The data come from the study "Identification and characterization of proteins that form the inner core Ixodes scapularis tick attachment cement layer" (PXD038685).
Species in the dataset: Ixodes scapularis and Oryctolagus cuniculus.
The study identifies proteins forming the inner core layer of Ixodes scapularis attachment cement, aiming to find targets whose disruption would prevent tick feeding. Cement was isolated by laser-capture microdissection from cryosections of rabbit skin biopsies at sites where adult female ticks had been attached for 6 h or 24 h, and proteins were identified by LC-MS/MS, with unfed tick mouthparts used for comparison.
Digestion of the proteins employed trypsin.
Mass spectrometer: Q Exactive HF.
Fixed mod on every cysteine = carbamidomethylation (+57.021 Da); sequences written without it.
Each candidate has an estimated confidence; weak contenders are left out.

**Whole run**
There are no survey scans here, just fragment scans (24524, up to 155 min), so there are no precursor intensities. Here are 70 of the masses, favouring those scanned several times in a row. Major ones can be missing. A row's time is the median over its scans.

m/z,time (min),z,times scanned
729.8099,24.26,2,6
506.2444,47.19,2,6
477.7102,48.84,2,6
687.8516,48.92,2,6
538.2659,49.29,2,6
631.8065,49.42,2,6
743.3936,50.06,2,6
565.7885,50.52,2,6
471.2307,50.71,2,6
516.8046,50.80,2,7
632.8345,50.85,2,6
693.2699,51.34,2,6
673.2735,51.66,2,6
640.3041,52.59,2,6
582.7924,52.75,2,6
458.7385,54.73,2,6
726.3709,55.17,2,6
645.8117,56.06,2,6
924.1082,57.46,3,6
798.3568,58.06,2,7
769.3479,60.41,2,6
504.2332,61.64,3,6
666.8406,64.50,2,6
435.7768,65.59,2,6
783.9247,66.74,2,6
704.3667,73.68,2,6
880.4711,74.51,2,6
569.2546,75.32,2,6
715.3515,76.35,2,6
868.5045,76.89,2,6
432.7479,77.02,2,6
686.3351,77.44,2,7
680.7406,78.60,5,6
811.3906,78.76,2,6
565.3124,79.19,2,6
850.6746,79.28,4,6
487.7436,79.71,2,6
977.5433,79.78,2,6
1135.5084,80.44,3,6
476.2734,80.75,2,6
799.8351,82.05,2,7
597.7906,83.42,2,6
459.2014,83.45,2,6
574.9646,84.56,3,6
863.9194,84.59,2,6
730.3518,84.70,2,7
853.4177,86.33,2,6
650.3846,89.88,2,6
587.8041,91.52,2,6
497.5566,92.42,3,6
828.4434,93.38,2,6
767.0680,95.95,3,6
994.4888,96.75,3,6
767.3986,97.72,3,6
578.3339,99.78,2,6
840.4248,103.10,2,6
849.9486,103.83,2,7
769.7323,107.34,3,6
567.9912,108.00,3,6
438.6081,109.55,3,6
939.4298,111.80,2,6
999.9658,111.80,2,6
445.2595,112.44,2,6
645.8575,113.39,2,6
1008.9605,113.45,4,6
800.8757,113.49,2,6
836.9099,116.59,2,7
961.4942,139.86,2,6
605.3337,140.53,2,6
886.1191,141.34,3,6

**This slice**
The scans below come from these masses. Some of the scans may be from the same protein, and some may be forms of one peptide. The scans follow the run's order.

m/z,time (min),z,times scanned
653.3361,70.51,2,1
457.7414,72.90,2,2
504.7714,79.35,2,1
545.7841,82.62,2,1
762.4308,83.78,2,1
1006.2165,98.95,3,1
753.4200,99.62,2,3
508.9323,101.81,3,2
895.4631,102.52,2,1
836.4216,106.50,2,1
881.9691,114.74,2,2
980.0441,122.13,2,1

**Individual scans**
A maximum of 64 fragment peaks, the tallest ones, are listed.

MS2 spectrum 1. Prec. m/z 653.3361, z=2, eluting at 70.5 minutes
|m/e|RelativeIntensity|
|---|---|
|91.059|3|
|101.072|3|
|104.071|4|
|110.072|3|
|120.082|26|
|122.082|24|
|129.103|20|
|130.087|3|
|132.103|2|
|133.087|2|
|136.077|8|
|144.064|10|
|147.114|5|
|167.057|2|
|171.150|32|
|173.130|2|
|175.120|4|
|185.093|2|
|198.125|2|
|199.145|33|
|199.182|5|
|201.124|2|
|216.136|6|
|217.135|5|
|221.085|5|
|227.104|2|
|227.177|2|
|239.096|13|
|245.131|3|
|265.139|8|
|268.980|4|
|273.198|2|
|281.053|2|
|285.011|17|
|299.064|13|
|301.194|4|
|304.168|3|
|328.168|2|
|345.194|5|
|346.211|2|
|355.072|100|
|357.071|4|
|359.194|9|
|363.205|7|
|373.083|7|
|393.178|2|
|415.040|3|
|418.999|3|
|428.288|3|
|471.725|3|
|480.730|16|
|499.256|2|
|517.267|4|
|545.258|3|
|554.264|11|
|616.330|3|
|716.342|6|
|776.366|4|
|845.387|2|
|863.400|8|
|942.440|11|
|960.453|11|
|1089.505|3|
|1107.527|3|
Suggested sequence: VVFPSCVGTPDK (confidence 99%)
Source protein: Actin, putative (8023502, B7P258)
Fragment assignments:
- imm F, 120.082
- y1-H2O, 129.103
- y1-NH3, 130.087
- y1, 147.114
- a2, 171.150
- b2, 199.145
- b3, 346.211
- y3, 359.194
- y9-H2O²⁺, 471.725
- y9²⁺, 480.730
- y5-H2O, 499.256
- y5, 517.267
- y10-H2O²⁺, 545.258
- y10²⁺, 554.264
- y6, 616.330
- y7, 776.366
- y8-H2O, 845.387
- y8, 863.400
- y9-H2O, 942.440
- y9, 960.453
- y10-H2O, 1089.505
- y10, 1107.527

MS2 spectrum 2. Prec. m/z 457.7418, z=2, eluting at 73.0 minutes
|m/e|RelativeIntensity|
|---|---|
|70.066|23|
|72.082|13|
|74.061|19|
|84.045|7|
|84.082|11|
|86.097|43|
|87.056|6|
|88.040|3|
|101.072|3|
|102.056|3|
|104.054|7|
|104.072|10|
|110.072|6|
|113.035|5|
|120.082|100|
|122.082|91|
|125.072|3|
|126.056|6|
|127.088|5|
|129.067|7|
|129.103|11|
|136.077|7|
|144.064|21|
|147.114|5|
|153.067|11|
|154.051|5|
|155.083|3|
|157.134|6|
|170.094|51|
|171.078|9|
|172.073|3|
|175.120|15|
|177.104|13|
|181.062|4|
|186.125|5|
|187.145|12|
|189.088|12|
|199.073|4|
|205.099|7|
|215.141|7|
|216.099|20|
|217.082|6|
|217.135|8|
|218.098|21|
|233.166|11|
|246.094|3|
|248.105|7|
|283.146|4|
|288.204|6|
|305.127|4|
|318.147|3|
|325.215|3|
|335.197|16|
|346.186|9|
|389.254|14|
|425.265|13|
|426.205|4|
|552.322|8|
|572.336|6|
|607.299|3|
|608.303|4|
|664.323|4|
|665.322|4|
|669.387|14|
Suggested sequence: TNFYTLR (confidence 75%); else NMPFHIR (confidence 10%)
More than one sequence is compatible with the scan.
Source protein: Actin, putative (8023502, B7P258), if the peptide is right
Fragment assignments, assuming the first:
- a1, 74.061
- imm L/I, 86.097
- imm N, 87.056
- imm F, 120.082
- imm Y, 136.077
- y1, 175.120
- b2-NH3, 199.073
- b2, 216.099
- y2, 288.204
- y3, 389.254
- y4, 552.322

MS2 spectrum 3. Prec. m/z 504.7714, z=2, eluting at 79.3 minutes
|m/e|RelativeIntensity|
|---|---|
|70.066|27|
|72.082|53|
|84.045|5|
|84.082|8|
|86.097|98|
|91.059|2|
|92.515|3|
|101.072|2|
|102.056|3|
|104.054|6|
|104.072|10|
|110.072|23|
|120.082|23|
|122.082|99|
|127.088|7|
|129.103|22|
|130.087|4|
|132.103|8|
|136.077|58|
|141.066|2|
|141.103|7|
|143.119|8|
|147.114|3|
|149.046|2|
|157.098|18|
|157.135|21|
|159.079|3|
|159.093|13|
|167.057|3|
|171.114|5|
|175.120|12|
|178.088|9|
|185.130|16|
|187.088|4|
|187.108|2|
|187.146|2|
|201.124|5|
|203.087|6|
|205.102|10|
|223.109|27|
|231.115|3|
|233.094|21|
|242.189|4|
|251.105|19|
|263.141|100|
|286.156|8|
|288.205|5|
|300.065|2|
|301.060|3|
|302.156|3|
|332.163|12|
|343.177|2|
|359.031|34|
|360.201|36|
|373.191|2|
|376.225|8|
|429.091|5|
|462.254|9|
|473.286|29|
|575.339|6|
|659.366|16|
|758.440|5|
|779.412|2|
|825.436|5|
Suggested sequence: YSVWIGGAR (confidence 99%)
Source protein: Actin, putative (8023502, B7P258)
Fragment assignments:
- imm V, 72.082
- imm L/I, 86.097
- imm Y, 136.077
- int. IG-CO, 143.119
- imm W, 159.093
- int. IG, 171.114
- y1, 175.120
- int. SV, 187.108
- a2, 223.109
- b2-H2O, 233.094
- b2, 251.105
- y3-NH3, 286.156
- b3-H2O, 332.163
- y4-NH3, 343.177
- y4, 360.201
- int. SVW, 373.191
- y5, 473.286
- y6, 659.366
- y7, 758.440

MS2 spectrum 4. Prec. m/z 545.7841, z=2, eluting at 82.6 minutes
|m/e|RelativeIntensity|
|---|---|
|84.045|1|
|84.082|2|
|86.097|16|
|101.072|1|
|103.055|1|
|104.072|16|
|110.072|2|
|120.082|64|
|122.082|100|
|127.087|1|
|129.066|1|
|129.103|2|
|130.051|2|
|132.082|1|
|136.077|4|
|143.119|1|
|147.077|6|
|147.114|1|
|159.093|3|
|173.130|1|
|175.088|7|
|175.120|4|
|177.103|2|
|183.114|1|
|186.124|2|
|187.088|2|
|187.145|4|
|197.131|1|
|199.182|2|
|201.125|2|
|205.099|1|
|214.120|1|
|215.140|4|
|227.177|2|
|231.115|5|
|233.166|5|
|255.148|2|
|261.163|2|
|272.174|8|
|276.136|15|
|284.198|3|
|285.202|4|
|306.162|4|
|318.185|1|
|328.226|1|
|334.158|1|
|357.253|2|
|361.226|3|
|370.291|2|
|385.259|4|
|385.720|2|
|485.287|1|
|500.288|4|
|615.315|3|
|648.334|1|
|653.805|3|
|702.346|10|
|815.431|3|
Suggested sequence: AGFLSDDIPR (confidence 99%)
Source protein: Actin, putative (8023502, B7P258)
Fragment assignments:
- imm L/I, 86.097
- a2, 101.072
- imm F, 120.082
- b2, 129.066
- y1, 175.120
- y2-NH3, 255.148
- y2, 272.174
- b3, 276.136
- int. GFL, 318.185
- y3, 385.259
- y4, 500.288
- y5, 615.315
- y6, 702.346
- y7, 815.431

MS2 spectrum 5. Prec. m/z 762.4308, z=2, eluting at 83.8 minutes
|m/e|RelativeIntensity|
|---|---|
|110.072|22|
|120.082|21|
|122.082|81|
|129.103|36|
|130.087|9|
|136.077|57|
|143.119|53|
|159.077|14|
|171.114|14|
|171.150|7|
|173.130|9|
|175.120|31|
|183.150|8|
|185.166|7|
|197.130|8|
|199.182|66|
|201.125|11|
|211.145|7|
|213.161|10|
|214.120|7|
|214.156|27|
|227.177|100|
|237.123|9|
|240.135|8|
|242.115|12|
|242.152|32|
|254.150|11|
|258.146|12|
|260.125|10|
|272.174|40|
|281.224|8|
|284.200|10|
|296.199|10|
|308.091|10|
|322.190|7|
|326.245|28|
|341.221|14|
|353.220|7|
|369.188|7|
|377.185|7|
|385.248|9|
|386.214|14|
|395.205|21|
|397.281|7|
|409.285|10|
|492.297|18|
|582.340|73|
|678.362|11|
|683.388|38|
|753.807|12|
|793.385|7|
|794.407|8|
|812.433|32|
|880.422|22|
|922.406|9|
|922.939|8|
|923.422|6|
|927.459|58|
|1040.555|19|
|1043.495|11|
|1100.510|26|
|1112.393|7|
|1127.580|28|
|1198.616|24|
Suggested sequence: LLVASLDETPVNPR (confidence 99%)
Source protein: Carbon-nitrogen hydrolase, putative (8028958, B7PHC3)
Fragment assignments:
- int. VA-CO, 143.119
- int. AS, 159.077
- int. VA, 171.114
- int. SL-CO, 173.130
- y1, 175.120
- int. LV-CO, 185.166
- int. PV, 197.130
- a2, 199.182
- int. SL, 201.125
- int. LV, 213.161
- int. VN, 214.120
- b2, 227.177
- int. VAS-H2O, 240.135
- int. VAS, 258.146
- y2, 272.174
- int. LVA, 284.200
- b3, 326.245
- y3-NH3, 369.188
- y3, 386.214
- b4, 397.281
- y5, 582.340
- y6, 683.388
- y7, 812.433
- y8, 927.459
- y10, 1127.580
- y11, 1198.616

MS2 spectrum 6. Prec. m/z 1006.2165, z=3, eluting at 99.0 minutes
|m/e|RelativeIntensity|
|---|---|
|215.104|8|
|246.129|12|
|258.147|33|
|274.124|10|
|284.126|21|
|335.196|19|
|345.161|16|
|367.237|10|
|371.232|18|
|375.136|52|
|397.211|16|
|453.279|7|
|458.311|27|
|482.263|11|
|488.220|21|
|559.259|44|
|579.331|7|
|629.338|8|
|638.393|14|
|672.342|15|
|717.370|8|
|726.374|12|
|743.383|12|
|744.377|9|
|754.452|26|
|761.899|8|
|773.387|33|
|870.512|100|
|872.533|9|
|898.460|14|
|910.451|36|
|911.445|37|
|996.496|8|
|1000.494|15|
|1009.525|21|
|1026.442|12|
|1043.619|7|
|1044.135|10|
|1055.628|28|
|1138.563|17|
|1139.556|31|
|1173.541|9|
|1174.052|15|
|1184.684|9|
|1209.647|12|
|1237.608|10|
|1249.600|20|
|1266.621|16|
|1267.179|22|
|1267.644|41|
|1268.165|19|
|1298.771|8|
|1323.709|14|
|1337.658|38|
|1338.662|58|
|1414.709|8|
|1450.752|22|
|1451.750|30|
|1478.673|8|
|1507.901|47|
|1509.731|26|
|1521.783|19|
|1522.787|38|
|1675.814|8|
Suggested sequence: TGVLLDCGDGITHAVPILEGKPVTDAIVR (confidence 90%)
Source protein: Actin, putative (8023502, B7P258)
Fragment assignments:
- b3, 258.147
- b4, 371.232
- y4, 458.311
- int. PILEGK, 638.393
- y14²⁺, 754.452
- y8, 870.512
- y20²⁺, 1043.619
- y10, 1055.628
- y11, 1184.684
- y23²⁺, 1209.647
- y24²⁺, 1267.179
- y25²⁺, 1323.709
- y14, 1507.901
Looks chimeric with: DVCIALAQEVHGSFFSTK (2+), giving b2 215.104, y3 335.196, b3 375.136, y4 482.263, b4 488.220, b5 559.259, y5 629.338, b6 672.342, b7 743.383, y7 773.387, y8 910.451, y9 1009.525, y10 1138.563, y11 1266.621, y12 1337.658, y13 1450.752, y14 1521.783

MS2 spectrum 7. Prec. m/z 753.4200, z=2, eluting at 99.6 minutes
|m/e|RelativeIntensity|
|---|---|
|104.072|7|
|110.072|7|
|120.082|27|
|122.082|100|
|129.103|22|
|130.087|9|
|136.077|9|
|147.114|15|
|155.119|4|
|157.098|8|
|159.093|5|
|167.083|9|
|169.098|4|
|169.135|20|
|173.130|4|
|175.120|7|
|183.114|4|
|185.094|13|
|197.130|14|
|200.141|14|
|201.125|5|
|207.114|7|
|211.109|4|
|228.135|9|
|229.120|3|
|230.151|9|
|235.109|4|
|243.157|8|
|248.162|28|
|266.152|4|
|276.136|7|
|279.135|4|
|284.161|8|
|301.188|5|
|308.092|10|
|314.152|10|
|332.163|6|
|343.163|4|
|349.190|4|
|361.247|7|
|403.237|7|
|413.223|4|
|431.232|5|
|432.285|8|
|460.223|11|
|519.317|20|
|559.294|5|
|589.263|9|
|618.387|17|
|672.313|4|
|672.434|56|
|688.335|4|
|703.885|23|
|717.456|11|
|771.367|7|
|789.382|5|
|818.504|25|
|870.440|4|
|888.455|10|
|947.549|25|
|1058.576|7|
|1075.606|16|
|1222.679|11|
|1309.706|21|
Suggested sequence: VPSFQETVVSAITK (confidence 99%)
Source protein: Actin, putative (8023502, B7P258)
Fragment assignments:
- imm F, 120.082
- y1-H2O, 129.103
- y1-NH3, 130.087
- y1, 147.114
- int. PS-CO, 157.098
- int. PS-H2O, 167.083
- a2, 169.135
- int. TV-CO, 173.130
- int. TV-H2O, 183.114
- int. PS, 185.094
- b2, 197.130
- int. TV, 201.125
- int. SF-CO, 207.114
- y2-H2O, 230.151
- int. SF, 235.109
- y2, 248.162
- b3-H2O, 266.152
- int. FQ, 276.136
- b3, 284.161
- int. PSF-H2O, 314.152
- int. PSF, 332.163
- y3, 361.247
- a4, 403.237
- b4-H2O, 413.223
- b4, 431.232
- y4, 432.285
- int. PSFQ, 460.223
- y5, 519.317
- b5, 559.294
- int. PSFQE, 589.263
- y6, 618.387
- b6, 688.335
- y13²⁺, 703.885
- y7, 717.456
- b7-H2O, 771.367
- b7, 789.382
- y8, 818.504
- b8-H2O, 870.440
- b8, 888.455
- y9, 947.549
- y10-NH3, 1058.576
- y10, 1075.606
- y11, 1222.679
- y12, 1309.706

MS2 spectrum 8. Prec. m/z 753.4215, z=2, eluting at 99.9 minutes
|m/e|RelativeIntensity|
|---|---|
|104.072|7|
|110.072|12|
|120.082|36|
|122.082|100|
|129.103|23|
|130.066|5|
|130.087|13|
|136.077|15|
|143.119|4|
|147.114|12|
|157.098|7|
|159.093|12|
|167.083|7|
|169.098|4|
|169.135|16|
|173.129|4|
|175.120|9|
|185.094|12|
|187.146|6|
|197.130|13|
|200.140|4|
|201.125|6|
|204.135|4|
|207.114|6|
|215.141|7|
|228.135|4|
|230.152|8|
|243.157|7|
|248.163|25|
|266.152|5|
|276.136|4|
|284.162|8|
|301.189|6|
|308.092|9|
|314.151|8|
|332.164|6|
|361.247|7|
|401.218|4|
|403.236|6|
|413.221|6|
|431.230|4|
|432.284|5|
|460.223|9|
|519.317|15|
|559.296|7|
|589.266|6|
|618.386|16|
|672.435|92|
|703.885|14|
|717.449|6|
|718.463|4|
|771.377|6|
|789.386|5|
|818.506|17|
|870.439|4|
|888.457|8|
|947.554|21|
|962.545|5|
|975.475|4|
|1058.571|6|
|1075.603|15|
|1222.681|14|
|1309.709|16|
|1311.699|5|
The same precursor as scan 7 and at about the same time. Shared peaks include scan 7's y6, y7, y8, y9, y10, y11, y12 and y13²⁺.
Suggested sequence: VPSFQETVVSAITK (confidence 99%)
Source protein: Actin, putative (8023502, B7P258)
Fragment assignments:
- imm F, 120.082
- y1-H2O, 129.103
- y1-NH3, 130.087
- y1, 147.114
- int. PS-CO, 157.098
- int. PS-H2O, 167.083
- a2, 169.135
- int. TV-CO, 173.129
- int. PS, 185.094
- int. IT-CO, 187.146
- b2, 197.130
- int. TV, 201.125
- int. IT, 215.141
- y2-H2O, 230.152
- y2, 248.163
- b3-H2O, 266.152
- int. FQ, 276.136
- b3, 284.162
- int. PSF-H2O, 314.151
- int. PSF, 332.164
- y3, 361.247
- a4, 403.236
- b4-H2O, 413.221
- b4, 431.230
- y4, 432.284
- int. PSFQ, 460.223
- y5, 519.317
- b5, 559.296
- int. PSFQE, 589.266
- y6, 618.386
- y13²⁺, 703.885
- y7, 717.449
- b7-H2O, 771.377
- b7, 789.386
- y8, 818.506
- b8-H2O, 870.439
- b8, 888.457
- y9, 947.554
- y10-NH3, 1058.571
- y10, 1075.603
- y11, 1222.681
- y12, 1309.709

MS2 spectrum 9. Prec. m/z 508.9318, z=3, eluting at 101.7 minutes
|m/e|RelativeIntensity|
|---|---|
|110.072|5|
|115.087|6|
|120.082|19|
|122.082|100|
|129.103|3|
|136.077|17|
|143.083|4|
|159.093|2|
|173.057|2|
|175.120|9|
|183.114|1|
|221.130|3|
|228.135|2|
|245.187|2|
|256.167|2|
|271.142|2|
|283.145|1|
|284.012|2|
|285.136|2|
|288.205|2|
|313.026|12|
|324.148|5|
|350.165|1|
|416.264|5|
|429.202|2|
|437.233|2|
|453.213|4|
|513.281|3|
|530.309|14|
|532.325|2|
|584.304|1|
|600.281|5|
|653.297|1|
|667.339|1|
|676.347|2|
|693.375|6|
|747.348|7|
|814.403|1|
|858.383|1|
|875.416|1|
Suggested sequence: IWHFTFYNQLR (confidence 99%)
Source protein: Actin, putative (8023502, B7P258)
Fragment assignments:
- imm H, 110.072
- imm F, 120.082
- imm Y, 136.077
- imm W, 159.093
- y1, 175.120
- y2, 288.205
- y3, 416.264
- b3, 437.233
- y4-NH3, 513.281
- y4, 530.309
- b4, 584.304
- b5-H2O, 667.339
- y5-NH3, 676.347
- y5, 693.375
- b6-H2O, 814.403

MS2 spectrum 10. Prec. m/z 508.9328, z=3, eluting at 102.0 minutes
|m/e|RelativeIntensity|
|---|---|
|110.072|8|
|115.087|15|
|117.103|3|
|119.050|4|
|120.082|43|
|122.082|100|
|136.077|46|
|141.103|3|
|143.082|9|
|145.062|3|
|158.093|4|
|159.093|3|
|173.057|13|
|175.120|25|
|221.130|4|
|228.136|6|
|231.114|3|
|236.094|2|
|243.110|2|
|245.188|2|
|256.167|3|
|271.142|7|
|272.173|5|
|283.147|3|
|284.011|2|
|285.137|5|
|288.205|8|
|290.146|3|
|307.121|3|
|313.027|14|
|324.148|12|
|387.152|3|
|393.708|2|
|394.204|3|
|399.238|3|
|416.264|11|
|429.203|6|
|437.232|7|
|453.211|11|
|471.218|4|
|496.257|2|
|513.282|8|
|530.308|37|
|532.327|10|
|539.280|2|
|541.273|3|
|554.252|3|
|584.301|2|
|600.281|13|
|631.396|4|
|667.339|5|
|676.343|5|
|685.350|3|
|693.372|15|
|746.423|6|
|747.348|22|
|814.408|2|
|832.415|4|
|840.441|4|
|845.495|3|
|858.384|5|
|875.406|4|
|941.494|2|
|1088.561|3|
The same precursor as scan 9 and at about the same time. The peaks in common include scan 9's b3, b4, y1, y2, y3, y4 and y5.
Suggested sequence: IWHFTFYNQLR (confidence 99%)
Source protein: Actin, putative (8023502, B7P258)
Fragment assignments:
- imm H, 110.072
- imm F, 120.082
- imm Y, 136.077
- y1-NH3, 158.093
- imm W, 159.093
- y1, 175.120
- int. NQ, 243.110
- int. HF, 285.137
- y2, 288.205
- int. WH, 324.148
- y3-NH3, 399.238
- y3, 416.264
- b3, 437.232
- int. WHF, 471.218
- y4-NH3, 513.282
- y4, 530.308
- b4, 584.301
- b5-H2O, 667.339
- y5-NH3, 676.343
- b5, 685.350
- y5, 693.372
- b6-H2O, 814.408
- b6, 832.415
- y6, 840.441
- y7, 941.494
- y8, 1088.561

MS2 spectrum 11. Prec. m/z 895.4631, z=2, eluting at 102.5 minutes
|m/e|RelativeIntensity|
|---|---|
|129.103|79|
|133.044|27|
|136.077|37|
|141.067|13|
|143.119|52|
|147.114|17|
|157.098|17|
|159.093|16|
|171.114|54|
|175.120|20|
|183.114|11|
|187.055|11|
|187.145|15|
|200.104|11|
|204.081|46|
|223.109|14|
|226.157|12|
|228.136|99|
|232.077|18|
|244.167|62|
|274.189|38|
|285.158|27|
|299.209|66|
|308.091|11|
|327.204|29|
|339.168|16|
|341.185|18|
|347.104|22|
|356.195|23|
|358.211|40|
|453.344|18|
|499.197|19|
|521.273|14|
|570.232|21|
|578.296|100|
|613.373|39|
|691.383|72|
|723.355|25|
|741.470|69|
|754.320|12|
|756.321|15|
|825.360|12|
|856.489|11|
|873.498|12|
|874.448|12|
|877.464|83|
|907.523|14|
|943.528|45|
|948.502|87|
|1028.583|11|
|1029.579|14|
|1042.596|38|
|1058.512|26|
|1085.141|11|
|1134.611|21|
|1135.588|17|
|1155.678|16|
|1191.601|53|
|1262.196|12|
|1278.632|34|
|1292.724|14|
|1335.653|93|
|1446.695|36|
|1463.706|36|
Suggested sequence: AVGVQGSGWAWLGYNPK (confidence 99%)
Source protein: Superoxide dismutase (IscW_ISCW016585, B7P328)
Fragment assignments:
- y1-H2O, 129.103
- imm Y, 136.077
- a2, 143.119
- y1, 147.114
- int. VG, 157.098
- imm W, 159.093
- b2, 171.114
- y2-H2O, 226.157
- b3, 228.136
- y2, 244.167
- int. GVQ, 285.158
- a4, 299.209
- b4, 327.204
- y3-NH3, 341.185
- y3, 358.211
- y4, 521.273
- y5, 578.296
- y6, 691.383
- y13-H2O²⁺, 723.355
- y7, 877.464
- y8, 948.502
- y10, 1191.601
- y11, 1278.632
- y12, 1335.653
- y13-NH3, 1446.695
- y13, 1463.706

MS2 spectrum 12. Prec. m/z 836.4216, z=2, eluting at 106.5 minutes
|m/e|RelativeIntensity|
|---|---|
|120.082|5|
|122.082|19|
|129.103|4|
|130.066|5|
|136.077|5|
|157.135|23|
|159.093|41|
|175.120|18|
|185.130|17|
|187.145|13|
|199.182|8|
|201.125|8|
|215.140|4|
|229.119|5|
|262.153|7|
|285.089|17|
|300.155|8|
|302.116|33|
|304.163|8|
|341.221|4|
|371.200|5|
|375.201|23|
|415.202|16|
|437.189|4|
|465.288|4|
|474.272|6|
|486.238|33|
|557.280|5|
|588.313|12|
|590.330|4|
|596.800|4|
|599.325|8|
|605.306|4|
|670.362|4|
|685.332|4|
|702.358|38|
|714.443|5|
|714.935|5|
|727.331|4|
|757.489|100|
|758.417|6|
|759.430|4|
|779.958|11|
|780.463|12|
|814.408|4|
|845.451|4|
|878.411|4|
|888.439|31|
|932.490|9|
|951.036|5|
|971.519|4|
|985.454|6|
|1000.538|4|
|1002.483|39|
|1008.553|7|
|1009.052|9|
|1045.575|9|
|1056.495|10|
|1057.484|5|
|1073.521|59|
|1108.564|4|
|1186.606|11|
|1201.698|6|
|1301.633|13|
Suggested sequence: AIWDIANWNNVAER (confidence 99%)
Source protein: Superoxide dismutase (IscW_ISCW016585, B7P328)
Fragment assignments:
- a2, 157.135
- imm W, 159.093
- y1, 175.120
- b2, 185.130
- int. DI-CO, 201.125
- int. DI, 229.119
- int. DIA, 300.155
- int. WD, 302.116
- y2, 304.163
- y3, 375.201
- int. IWD, 415.202
- y4, 474.272
- b4, 486.238
- y5, 588.313
- b5, 599.325
- b6, 670.362
- y6-NH3, 685.332
- y6, 702.358
- y7, 888.439
- y8-NH3, 985.454
- y8, 1002.483
- y9-NH3, 1056.495
- y9, 1073.521
- y10, 1186.606
- y11, 1301.633

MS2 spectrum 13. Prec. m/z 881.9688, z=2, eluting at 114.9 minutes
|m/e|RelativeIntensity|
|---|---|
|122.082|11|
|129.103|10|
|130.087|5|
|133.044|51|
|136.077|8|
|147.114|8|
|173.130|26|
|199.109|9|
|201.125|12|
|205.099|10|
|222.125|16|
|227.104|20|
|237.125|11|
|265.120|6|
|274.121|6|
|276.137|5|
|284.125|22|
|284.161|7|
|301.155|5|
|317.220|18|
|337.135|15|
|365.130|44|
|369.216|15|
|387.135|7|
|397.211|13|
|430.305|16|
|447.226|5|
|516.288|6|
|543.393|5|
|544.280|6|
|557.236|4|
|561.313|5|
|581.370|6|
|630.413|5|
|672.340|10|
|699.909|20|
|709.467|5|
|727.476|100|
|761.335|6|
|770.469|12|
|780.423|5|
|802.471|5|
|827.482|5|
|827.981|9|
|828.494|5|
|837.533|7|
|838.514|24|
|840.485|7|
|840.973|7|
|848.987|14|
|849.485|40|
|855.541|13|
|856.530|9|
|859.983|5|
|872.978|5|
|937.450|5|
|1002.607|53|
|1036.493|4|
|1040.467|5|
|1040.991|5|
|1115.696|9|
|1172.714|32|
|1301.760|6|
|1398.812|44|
Suggested sequence: FGCPEGLFQPSLLGLK (confidence 99%)
Source protein: Actin, putative (8023502, B7P258)
Fragment assignments:
- y1-H2O, 129.103
- y1-NH3, 130.087
- imm C(cam), 133.044
- y1, 147.114
- int. SL-CO, 173.130
- int. PE-CO, 199.109
- int. SL, 201.125
- b2, 205.099
- int. PE, 227.104
- int. FQ, 276.137
- int. PEG, 284.125
- y3, 317.220
- a3, 337.135
- b3, 365.130
- int. CPE, 387.135
- int. PEGL, 397.211
- y4, 430.305
- int. EGLF, 447.226
- y5, 543.393
- int. PEGLF, 544.280
- int. PSLLGL, 581.370
- int. PEGLFQ, 672.340
- y13²⁺, 699.909
- y7-H2O, 709.467
- y7, 727.476
- b7, 761.335
- y8-H2O, 837.533
- y8-NH3, 838.514
- y8, 855.541
- y9, 1002.607
- y10, 1115.696
- y11, 1172.714
- y12, 1301.760
- y13, 1398.812

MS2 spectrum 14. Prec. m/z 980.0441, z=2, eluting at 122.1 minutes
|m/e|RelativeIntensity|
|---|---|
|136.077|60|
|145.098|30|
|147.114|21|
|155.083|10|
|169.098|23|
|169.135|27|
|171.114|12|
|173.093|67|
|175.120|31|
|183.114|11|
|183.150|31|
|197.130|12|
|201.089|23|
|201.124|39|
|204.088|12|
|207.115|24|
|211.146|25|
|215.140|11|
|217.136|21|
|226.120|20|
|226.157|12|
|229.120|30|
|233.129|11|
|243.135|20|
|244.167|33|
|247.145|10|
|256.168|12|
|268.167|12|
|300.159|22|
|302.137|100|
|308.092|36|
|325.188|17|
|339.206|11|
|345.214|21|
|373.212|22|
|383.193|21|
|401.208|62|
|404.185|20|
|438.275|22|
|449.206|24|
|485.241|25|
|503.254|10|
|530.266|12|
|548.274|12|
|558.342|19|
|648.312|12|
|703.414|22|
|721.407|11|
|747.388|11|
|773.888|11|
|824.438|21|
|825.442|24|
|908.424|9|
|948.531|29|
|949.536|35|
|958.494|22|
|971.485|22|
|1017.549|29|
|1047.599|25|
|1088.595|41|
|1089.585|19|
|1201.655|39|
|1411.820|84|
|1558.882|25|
Suggested sequence: TAEVFPLLASTELELTPK (confidence 99%)
Source protein: Carbon-nitrogen hydrolase, putative (8028958, B7PHC3)
Fragment assignments:
- a2, 145.098
- y1, 147.114
- b2-H2O, 155.083
- b2, 173.093
- y2-H2O, 226.157
- y2, 244.167
- int. AEV, 300.159
- b3, 302.137
- y3, 345.214
- a4, 373.212
- b4-H2O, 383.193
- b4, 401.208
- b5-H2O, 530.266
- b5, 548.274
- y9, 1017.549
- y10, 1088.595
- y13, 1411.820
- y14, 1558.882

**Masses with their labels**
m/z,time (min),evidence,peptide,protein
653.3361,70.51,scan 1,VVFPSCVGTPDK,"Actin, putative (B7P258)"
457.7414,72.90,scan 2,TNFYTLR (uncertain),"Actin, putative (B7P258), if the peptide is right"
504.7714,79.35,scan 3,YSVWIGGAR,"Actin, putative (B7P258)"
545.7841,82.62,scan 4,AGFLSDDIPR,"Actin, putative (B7P258)"
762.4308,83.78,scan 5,LLVASLDETPVNPR,"Carbon-nitrogen hydrolase, putative (B7PHC3)"
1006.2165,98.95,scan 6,TGVLLDCGDGITHAVPILEGKPVTDAIVR,"Actin, putative (B7P258)"
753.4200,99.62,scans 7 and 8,VPSFQETVVSAITK,"Actin, putative (B7P258)"
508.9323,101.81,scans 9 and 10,IWHFTFYNQLR,"Actin, putative (B7P258)"
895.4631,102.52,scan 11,AVGVQGSGWAWLGYNPK,Superoxide dismutase (B7P328)
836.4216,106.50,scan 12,AIWDIANWNNVAER,Superoxide dismutase (B7P328)
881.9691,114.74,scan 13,FGCPEGLFQPSLLGLK,"Actin, putative (B7P258)"
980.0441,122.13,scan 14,TAEVFPLLASTELELTPK,"Carbon-nitrogen hydrolase, putative (B7PHC3)"

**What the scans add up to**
- Scans 1, 3, 4, 6, 7, 8, 9, 10 and 13: 7 peptides of Actin, putative (8023502, B7P258). These scans cover residues 15-36, 81-91, 145-173, 249-278 and 331-339 of its 374 residues. Scan 2 may belong here too.
- Scans 5 and 14: 2 peptides of Carbon-nitrogen hydrolase, putative (8028958, B7PHC3). These scans cover residues 281-294 and 406-423 of its 466 residues.
- Scans 11 and 12: 2 peptides of Superoxide dismutase (IscW_ISCW016585, B7P328). These scans cover residues 140-156 and 204-217 of its 224 residues.